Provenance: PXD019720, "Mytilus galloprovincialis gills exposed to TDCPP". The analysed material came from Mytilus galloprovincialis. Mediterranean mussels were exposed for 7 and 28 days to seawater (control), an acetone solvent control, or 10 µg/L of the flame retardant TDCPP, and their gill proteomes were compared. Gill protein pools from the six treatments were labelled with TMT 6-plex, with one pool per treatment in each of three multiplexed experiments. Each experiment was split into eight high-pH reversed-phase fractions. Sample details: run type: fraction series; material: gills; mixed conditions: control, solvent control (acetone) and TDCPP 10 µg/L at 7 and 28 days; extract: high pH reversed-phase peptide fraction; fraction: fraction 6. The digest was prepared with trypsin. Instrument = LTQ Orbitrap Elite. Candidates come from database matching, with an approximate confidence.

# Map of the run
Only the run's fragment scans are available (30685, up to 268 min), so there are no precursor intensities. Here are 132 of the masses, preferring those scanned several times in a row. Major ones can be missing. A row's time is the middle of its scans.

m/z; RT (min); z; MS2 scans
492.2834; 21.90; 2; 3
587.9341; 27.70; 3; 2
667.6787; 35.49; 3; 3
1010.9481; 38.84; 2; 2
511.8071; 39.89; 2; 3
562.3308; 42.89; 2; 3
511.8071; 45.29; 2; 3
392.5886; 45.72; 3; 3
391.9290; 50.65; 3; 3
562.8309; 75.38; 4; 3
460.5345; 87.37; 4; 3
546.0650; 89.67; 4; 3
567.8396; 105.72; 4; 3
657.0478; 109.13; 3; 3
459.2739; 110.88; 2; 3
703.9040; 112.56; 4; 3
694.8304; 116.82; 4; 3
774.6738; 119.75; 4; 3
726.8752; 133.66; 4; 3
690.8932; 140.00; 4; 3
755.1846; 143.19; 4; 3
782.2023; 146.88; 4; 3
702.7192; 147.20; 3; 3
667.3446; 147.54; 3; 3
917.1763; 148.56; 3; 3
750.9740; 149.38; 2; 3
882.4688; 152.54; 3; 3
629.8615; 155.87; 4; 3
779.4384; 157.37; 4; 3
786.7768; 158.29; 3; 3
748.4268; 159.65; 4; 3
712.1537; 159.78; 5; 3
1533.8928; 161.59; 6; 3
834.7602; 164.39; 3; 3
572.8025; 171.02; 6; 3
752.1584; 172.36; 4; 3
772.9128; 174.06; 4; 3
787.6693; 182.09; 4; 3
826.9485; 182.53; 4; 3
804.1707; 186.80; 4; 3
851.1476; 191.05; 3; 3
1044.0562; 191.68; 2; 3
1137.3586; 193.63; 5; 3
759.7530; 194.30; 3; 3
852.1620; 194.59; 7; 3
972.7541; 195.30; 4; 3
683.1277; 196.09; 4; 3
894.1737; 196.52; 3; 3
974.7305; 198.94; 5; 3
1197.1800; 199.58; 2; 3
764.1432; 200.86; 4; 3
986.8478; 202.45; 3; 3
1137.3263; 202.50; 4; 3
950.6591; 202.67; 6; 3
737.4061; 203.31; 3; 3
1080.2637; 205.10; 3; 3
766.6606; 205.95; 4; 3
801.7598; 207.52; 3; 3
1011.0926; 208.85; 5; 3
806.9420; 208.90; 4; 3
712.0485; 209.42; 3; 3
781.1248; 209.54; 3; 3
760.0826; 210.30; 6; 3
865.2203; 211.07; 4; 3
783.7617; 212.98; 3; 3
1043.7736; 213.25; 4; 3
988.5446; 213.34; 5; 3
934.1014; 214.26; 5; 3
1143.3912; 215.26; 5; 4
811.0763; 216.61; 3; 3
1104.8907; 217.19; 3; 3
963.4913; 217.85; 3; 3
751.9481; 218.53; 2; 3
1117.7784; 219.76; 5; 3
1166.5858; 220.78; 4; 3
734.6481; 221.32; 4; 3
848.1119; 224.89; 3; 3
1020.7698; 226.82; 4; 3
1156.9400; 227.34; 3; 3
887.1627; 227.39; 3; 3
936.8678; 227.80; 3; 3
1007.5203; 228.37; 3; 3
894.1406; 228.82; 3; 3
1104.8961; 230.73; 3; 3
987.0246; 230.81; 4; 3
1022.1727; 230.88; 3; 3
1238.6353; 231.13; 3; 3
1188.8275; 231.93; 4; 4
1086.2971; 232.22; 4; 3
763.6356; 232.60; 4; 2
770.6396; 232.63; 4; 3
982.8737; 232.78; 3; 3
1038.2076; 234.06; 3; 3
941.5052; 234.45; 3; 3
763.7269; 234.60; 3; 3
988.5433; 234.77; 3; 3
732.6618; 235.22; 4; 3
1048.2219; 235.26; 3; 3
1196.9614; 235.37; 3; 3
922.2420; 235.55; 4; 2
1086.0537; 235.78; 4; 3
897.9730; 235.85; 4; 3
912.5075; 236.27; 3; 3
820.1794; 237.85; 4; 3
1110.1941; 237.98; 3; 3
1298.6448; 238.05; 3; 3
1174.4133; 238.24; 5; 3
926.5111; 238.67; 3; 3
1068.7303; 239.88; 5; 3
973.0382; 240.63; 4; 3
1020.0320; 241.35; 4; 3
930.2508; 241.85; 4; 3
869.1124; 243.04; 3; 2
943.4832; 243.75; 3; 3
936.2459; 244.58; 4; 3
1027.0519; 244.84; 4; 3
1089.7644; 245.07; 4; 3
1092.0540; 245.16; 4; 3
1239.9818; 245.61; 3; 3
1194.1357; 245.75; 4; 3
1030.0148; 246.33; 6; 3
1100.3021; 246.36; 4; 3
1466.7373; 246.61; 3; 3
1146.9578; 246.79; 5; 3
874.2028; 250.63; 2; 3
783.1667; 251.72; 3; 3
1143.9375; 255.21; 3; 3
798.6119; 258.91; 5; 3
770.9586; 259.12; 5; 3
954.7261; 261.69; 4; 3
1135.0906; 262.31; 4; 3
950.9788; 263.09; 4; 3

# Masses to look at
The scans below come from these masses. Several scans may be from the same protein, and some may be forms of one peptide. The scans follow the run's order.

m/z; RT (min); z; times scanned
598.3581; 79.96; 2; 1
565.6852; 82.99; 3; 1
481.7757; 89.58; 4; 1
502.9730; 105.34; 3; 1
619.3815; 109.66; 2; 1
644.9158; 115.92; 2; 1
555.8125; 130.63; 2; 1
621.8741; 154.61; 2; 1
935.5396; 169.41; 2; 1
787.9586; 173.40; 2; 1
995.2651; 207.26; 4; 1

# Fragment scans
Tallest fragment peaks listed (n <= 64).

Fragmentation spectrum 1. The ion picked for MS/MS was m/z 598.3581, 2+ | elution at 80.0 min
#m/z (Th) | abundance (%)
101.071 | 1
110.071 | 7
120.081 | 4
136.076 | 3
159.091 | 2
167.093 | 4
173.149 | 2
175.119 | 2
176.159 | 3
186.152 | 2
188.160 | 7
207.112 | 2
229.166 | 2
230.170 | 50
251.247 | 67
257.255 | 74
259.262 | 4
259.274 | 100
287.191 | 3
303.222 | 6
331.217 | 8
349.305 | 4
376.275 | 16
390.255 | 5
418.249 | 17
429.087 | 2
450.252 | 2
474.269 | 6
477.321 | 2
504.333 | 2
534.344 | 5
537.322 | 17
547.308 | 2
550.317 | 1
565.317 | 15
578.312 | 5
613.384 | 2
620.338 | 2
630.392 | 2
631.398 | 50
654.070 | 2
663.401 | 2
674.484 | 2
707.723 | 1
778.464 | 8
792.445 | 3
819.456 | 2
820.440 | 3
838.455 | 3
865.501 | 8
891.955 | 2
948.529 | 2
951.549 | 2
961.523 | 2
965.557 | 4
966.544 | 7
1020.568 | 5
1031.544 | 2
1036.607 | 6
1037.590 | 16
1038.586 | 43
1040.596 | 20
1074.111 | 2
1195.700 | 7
Identified fragments: 376.275 = y1, 477.321 = y2, 534.344 = y3, 631.398 = y4, 778.464 = y5, 865.501 = y6, 331.217 = b1, 418.249 = b2, 565.317 = b3, 820.440 = b6, 613.384 = y4-H2O, 547.308 = b3-H2O, 303.222 = a1, 390.255 = a2, 537.322 = a3, 792.445 = a6, 1195.700 = prec, 120.081 = immonium F, 230.170 = intact tag
Sequence: (tmt)-TSFPGTK(tmt) (almost certain, 99%)
From: Elongation factor 1-beta (MGAL_10B089654, A0A8B6H785)

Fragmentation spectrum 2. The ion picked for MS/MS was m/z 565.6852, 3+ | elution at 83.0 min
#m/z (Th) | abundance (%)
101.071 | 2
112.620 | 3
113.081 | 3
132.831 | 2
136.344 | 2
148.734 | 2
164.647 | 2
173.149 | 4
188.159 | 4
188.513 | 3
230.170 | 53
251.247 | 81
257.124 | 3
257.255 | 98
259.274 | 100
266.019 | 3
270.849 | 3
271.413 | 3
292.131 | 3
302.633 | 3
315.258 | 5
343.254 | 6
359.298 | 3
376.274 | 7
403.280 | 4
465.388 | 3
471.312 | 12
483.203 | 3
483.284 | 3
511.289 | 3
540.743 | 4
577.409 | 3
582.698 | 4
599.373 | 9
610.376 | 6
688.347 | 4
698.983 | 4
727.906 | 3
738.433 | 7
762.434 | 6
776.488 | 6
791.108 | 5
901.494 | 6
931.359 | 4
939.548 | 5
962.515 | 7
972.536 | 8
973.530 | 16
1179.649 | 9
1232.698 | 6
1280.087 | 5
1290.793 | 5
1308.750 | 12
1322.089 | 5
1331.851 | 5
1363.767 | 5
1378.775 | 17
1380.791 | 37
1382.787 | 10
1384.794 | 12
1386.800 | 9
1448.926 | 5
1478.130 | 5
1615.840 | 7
Identified fragments: 376.274 = y1, 343.254 = b1, 471.312 = b2, 599.373 = b3, 762.434 = b4, 962.515 = b6, 315.258 = a1, 101.071 = immonium Q, 230.170 = intact tag
Sequence: (tmt)-LQQYAEK(tmt)K(tmt) (highly likely, 90%)
From: Elongation factor 1-beta (MGAL_10B089654, A0A8B6H785)

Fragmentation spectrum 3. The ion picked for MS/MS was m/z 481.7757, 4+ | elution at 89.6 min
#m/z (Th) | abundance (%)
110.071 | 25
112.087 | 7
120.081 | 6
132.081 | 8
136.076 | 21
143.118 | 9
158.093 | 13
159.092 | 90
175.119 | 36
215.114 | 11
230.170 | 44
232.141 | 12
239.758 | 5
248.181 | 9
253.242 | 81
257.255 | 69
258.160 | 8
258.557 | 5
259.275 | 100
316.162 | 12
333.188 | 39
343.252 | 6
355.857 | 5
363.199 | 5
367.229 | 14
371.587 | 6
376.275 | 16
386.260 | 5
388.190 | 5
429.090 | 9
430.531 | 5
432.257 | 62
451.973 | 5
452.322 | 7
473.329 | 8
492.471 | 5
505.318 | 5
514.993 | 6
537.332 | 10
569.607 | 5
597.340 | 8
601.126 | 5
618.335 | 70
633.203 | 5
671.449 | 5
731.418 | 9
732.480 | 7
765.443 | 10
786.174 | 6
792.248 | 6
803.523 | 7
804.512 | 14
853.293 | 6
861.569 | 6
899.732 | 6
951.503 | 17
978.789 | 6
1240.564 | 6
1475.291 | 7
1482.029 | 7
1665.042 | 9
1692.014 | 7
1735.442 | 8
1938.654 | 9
Identified fragments: 175.119 = y1, 232.141 = y2, 333.188 = y3, 432.257 = y4, 618.335 = y5, 731.418 = y6, 951.503 = y8, 597.340 = b6²⁺, 158.093 = y1-NH3, 215.114 = y2-NH3, 316.162 = y3-NH3, 112.087 = immonium R-NH3, 136.076 = immonium Y, 159.092 = immonium W, 230.170 = intact tag
Sequence: (tmt)-RDK(tmt)DGYIWVTGR (almost certain, 99%)
From: acetate--CoA ligase (MGAL_10B092224A, A0A8B6DFH9)

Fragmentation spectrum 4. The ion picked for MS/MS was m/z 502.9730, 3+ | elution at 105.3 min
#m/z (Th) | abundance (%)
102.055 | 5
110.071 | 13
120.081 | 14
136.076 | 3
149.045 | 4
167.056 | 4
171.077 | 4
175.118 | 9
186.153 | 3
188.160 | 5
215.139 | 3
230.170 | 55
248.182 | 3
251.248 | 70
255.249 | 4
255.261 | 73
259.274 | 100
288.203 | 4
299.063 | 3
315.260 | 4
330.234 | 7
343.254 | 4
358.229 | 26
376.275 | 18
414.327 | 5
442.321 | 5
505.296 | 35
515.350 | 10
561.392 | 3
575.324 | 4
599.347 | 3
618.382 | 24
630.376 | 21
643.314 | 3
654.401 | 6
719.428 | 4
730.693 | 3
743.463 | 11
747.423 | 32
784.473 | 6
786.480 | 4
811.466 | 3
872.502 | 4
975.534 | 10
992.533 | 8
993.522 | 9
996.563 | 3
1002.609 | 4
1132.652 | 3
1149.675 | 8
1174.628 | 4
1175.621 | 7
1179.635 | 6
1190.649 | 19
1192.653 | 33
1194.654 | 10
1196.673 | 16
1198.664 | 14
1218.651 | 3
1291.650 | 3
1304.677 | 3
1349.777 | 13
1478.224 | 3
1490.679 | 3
Identified fragments: 376.275 = y1, 1002.609 = y6, 1149.675 = y7, 358.229 = b1, 505.296 = b2, 618.382 = b3, 747.423 = b4, 975.534 = b6, 515.350 = y2-NH3, 630.376 = y3-NH3, 743.463 = y4-NH3, 872.502 = y5-NH3, 1132.652 = y7-NH3, 330.234 = a1, 719.428 = a4, 102.055 = immonium E, 120.081 = immonium F, 230.170 = intact tag
Sequence: (tmt)-QFLELDRK(tmt) (almost certain, 99%)
From: EF-hand domain-containing protein 1 (MGAL_10B034900, A0A8B6DR40)

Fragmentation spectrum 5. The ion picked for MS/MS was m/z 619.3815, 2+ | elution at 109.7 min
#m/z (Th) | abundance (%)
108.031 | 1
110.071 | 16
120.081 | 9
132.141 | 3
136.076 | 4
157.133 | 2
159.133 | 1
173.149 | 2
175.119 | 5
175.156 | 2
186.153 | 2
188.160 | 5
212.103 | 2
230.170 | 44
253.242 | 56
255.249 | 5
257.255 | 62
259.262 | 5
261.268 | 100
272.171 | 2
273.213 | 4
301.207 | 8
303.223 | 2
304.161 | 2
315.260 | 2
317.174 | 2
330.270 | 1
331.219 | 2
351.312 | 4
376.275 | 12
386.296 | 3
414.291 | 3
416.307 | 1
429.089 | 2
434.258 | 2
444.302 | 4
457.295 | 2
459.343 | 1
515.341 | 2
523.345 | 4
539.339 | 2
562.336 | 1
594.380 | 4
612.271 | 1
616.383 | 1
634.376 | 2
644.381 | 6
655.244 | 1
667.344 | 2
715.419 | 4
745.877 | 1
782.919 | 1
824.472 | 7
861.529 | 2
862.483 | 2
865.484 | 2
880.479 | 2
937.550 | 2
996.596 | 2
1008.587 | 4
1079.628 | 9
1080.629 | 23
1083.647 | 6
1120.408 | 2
Identified fragments: 376.275 = y1, 523.345 = y2, 594.380 = y3, 824.472 = y5, 937.550 = y6, 301.207 = b1, 414.291 = b2, 515.341 = b3, 644.381 = b4, 715.419 = b5, 862.483 = b6, 273.213 = a1, 386.296 = a2, 616.383 = a4, 120.081 = immonium F, 230.170 = intact tag
Sequence: (tmt)-AITEAFK(tmt) (highly likely, 90%)
From: Matrix metalloproteinase-17 (Membrane-inserted) (MGAL_10B044527, A0A8B6CG54)

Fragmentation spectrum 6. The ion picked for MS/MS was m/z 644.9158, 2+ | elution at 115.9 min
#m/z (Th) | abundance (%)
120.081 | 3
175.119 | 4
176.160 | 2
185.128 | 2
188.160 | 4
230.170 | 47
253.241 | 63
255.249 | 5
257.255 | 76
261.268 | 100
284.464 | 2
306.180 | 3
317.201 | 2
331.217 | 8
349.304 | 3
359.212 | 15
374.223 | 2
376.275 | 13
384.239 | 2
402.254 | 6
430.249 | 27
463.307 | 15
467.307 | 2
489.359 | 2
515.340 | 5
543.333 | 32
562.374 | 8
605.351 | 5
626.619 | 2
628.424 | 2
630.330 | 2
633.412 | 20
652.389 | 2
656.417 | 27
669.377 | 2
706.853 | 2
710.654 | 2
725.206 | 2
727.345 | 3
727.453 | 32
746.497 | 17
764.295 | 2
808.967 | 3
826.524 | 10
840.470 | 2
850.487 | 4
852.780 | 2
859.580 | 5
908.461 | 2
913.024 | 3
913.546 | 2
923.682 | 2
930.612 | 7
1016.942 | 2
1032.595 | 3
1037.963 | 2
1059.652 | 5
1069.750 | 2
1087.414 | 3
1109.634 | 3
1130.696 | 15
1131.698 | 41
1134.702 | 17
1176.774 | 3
Identified fragments: 376.275 = y1, 463.307 = y2, 562.374 = y3, 633.412 = y4, 746.497 = y5, 859.580 = y6, 930.612 = y7, 359.212 = b1, 430.249 = b2, 543.333 = b3, 656.417 = b4, 727.453 = b5, 826.524 = b6, 913.546 = b7, 331.217 = a1, 402.254 = a2, 515.340 = a3, 628.424 = a4, 230.170 = intact tag
Sequence: (tmt)-EALLAVSK(tmt) (almost certain, 99%)
From: Calcium binding protein 39 (MGAL_10B079328, A0A8B6E768)

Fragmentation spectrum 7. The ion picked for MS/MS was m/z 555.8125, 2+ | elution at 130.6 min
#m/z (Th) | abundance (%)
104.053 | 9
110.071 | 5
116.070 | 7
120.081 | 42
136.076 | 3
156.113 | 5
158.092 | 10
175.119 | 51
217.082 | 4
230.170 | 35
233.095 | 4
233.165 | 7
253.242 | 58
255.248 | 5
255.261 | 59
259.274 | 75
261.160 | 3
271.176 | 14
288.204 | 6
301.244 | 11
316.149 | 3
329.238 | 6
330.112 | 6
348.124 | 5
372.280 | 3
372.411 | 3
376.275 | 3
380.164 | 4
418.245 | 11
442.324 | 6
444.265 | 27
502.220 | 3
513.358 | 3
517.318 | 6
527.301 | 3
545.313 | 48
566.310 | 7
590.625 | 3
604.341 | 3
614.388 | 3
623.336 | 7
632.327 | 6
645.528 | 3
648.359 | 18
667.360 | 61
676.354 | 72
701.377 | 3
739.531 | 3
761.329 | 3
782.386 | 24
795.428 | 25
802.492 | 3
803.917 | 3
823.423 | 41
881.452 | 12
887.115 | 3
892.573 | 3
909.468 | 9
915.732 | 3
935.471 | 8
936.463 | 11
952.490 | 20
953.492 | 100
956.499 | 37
Identified fragments: 175.119 = y1, 288.204 = y2, 566.310 = y4, 667.360 = y5, 782.386 = y6, 329.238 = b1, 444.265 = b2, 545.313 = b3, 676.354 = b4, 823.423 = b5, 158.092 = y1-NH3, 271.176 = y2-NH3, 418.245 = y3-NH3, 527.301 = b3-H2O, 301.244 = a1, 517.318 = a3, 648.359 = a4, 795.428 = a5, 217.082 = int. DT, 233.095 = int. TM, 233.165 = int. FL-CO, 261.160 = int. FL, 330.112 = int. DTM-H2O, 348.124 = int. DTM, 380.164 = int. TMF, 104.053 = immonium M, 120.081 = immonium F, 230.170 = intact tag
Sequence: (tmt)-VDTMFLR (almost certain, 99%)
From: EF-hand domain-containing protein 1 (MGAL_10B034900, A0A8B6DR40)

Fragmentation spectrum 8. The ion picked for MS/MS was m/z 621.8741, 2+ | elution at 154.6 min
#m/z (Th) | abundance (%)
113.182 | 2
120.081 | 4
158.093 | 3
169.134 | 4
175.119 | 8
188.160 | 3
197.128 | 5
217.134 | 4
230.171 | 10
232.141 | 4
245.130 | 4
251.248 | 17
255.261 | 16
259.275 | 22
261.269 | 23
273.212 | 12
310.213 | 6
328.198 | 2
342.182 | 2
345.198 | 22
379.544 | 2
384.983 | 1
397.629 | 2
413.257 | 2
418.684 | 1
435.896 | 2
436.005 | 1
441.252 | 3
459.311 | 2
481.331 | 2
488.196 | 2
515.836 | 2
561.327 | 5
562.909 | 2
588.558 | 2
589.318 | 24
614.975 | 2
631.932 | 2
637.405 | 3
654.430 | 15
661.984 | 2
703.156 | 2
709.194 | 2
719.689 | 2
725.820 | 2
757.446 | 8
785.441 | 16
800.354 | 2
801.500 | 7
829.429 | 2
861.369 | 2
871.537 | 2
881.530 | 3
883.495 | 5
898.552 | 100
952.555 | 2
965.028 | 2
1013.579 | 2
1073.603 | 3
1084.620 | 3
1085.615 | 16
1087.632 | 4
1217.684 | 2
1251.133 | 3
Identified fragments: 175.119 = y1, 232.141 = y2, 654.430 = y6, 801.500 = y7, 898.552 = y8, 345.198 = b1, 589.318 = b3, 785.441 = b5, 158.093 = y1-NH3, 328.198 = y3-NH3, 637.405 = y6-NH3, 881.530 = y8-NH3, 561.327 = a3, 757.446 = a5, 169.134 = int. PV-CO, 197.128 = int. PV, 217.134 = int. PF-CO, 245.130 = int. PF, 310.213 = int. PVL, 342.182 = int. PFP, 441.252 = int. PFPV, 120.081 = immonium F, 230.171 = intact tag
Sequence: (tmt)-DPFPVLIGR (almost certain, 99%)
From: EF-hand domain-containing protein 1 (MGAL_10B034900, A0A8B6DR40)

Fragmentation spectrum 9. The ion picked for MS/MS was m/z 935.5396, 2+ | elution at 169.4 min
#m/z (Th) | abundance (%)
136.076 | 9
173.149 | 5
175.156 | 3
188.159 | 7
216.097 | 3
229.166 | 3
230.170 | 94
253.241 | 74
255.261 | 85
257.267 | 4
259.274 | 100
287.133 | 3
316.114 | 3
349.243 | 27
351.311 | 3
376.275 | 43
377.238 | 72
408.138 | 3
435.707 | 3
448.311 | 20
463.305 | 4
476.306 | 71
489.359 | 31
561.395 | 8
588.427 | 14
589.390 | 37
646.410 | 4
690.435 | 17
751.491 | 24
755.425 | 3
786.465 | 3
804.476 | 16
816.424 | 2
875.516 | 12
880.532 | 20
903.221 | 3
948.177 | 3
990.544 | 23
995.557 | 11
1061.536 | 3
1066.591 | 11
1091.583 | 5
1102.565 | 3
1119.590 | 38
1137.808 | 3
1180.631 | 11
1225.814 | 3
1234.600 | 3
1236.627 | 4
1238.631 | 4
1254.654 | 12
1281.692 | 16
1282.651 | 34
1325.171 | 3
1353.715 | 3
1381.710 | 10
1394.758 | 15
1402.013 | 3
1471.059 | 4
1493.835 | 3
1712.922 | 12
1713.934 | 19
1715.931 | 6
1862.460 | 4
Identified fragments: 376.275 = y1, 489.359 = y2, 588.427 = y3, 751.491 = y4, 880.532 = y5, 995.557 = y6, 1066.591 = y7, 1180.631 = y8, 1281.692 = y9, 1394.758 = y10, 1493.835 = y11, 377.238 = b1, 476.306 = b2, 589.390 = b3, 690.435 = b4, 804.476 = b5, 875.516 = b6, 990.544 = b7, 1119.590 = b8, 1282.651 = b9, 1381.710 = b10, 786.465 = b5-H2O, 1102.565 = b8-NH3, 349.243 = a1, 448.311 = a2, 561.395 = a3, 1254.654 = a9, 1353.715 = a10, 216.097 = int. TN, 287.133 = int. TNA, 316.114 = int. ADE, 408.138 = int. DEY, 136.076 = immonium Y, 230.170 = intact tag
Sequence: (tmt)-FVITNADEYVLK(tmt) (almost certain, 99%)
From: EF-hand domain-containing protein 1 (MGAL_10B034900, A0A8B6DR40)

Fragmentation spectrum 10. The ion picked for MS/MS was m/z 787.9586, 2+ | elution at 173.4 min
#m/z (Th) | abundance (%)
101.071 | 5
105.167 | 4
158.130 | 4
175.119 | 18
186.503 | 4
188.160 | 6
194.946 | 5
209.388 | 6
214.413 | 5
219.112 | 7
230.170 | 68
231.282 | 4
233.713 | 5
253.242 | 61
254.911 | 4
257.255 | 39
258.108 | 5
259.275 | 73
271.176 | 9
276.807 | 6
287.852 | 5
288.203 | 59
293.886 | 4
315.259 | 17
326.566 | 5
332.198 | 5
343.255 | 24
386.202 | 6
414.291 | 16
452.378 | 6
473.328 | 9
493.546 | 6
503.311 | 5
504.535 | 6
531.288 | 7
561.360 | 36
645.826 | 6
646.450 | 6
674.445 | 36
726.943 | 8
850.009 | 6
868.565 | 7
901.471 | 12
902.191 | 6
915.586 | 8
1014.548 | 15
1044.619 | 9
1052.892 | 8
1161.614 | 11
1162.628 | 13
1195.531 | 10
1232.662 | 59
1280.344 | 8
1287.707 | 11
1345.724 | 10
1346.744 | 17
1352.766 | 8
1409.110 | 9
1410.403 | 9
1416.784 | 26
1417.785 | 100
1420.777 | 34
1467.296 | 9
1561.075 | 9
Identified fragments: 175.119 = y1, 288.203 = y2, 531.288 = y4, 901.471 = y7, 1014.548 = y8, 1161.614 = y9, 1232.662 = y10, 343.255 = b1, 414.291 = b2, 561.360 = b3, 674.445 = b4, 915.586 = b6, 1044.619 = b7, 1287.707 = b9, 271.176 = y2-NH3, 386.202 = y3-NH3, 315.259 = a1, 646.450 = a4, 332.198 = int. AFL, 101.071 = immonium Q, 230.170 = intact tag
Sequence: (tmt)-IAFLLQEQDLR (almost certain, 99%)
From: Ubiquitin-like domain-containing protein (MGAL_10B019503, A0A8B6FCP3)

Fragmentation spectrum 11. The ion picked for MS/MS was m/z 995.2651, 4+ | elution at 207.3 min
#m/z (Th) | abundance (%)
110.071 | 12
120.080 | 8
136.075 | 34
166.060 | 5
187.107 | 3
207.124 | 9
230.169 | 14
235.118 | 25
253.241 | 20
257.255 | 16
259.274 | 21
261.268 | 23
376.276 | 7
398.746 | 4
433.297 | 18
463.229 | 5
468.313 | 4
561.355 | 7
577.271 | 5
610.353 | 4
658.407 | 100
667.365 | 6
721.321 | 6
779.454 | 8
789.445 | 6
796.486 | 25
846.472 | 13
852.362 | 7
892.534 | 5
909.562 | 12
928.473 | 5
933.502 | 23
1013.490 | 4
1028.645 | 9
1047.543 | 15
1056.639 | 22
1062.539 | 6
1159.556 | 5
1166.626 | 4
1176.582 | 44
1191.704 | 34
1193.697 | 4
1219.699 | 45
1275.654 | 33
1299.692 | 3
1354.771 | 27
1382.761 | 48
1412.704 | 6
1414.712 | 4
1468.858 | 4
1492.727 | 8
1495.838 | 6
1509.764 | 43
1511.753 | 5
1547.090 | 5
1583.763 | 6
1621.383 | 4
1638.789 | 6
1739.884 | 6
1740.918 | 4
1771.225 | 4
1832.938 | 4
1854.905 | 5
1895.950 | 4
Identified fragments: 376.276 = y1, 433.297 = y2, 561.355 = y3, 658.407 = y4, 789.445 = y5, 846.472 = y6, 933.502 = y7, 1047.543 = y8, 1176.582 = y9, 1275.654 = y10, 1412.704 = y11, 1509.764 = y12, 1062.539 = y18²⁺, 796.486 = b5, 398.746 = b5²⁺, 909.562 = b6, 1056.639 = b7, 1219.699 = b8, 610.353 = b8²⁺, 1382.761 = b9, 1495.838 = b10, 1159.556 = y9-NH3, 1492.727 = y12-NH3, 468.313 = b2-NH3, 779.454 = b5-NH3, 892.534 = b6-NH3, 1028.645 = a7, 1191.704 = a8, 1354.771 = a9, 187.107 = int. SV, 207.124 = int. PH-CO, 235.118 = int. PH, 463.229 = int. VEPH, 577.271 = int. PHVEN, 110.071 = immonium H, 120.080 = immonium F, 136.075 = immonium Y, 230.169 = intact tag
Sequence: (tmt)-VRPVDIFYYLEDDSISVVEPHVENSGMPQGK(tmt) (almost certain, 99%)
From: EF-hand domain-containing protein 1 (MGAL_10B034900, A0A8B6DR40)

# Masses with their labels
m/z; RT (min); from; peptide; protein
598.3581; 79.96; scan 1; (tmt)-TSFPGTK(tmt); Elongation factor 1-beta (A0A8B6H785)
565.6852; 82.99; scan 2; (tmt)-LQQYAEK(tmt)K(tmt); Elongation factor 1-beta (A0A8B6H785)
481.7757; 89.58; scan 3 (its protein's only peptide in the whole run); (tmt)-RDK(tmt)DGYIWVTGR; acetate--CoA ligase (A0A8B6DFH9) (rests on one peptide)
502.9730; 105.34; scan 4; (tmt)-QFLELDRK(tmt); EF-hand domain-containing protein 1 (A0A8B6DR40)
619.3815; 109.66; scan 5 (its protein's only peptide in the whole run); (tmt)-AITEAFK(tmt); Matrix metalloproteinase-17 (Membrane-inserted) (A0A8B6CG54) (rests on one peptide)
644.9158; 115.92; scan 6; (tmt)-EALLAVSK(tmt); Calcium binding protein 39 (A0A8B6E768)
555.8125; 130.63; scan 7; (tmt)-VDTMFLR; EF-hand domain-containing protein 1 (A0A8B6DR40)
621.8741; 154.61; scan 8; (tmt)-DPFPVLIGR; EF-hand domain-containing protein 1 (A0A8B6DR40)
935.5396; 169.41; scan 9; (tmt)-FVITNADEYVLK(tmt); EF-hand domain-containing protein 1 (A0A8B6DR40)
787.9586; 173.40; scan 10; (tmt)-IAFLLQEQDLR; Ubiquitin-like domain-containing protein (A0A8B6FCP3)
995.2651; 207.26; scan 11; (tmt)-VRPVDIFYYLEDDSISVVEPHVENSGMPQGK(tmt); EF-hand domain-containing protein 1 (A0A8B6DR40)

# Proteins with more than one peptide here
- Scans 1 and 2: 2 peptides of Elongation factor 1-beta (MGAL_10B089654, A0A8B6H785). These scans cover residues 95-101 and 143-150 of its 245 residues.
- Scans 4, 7, 8, 9 and 11: 5 peptides of EF-hand domain-containing protein 1 (MGAL_10B034900, A0A8B6DR40). These scans cover residues 1267-1297, 1386-1393, 1438-1446, 1655-1666 and 1731-1737 of its 1794 residues.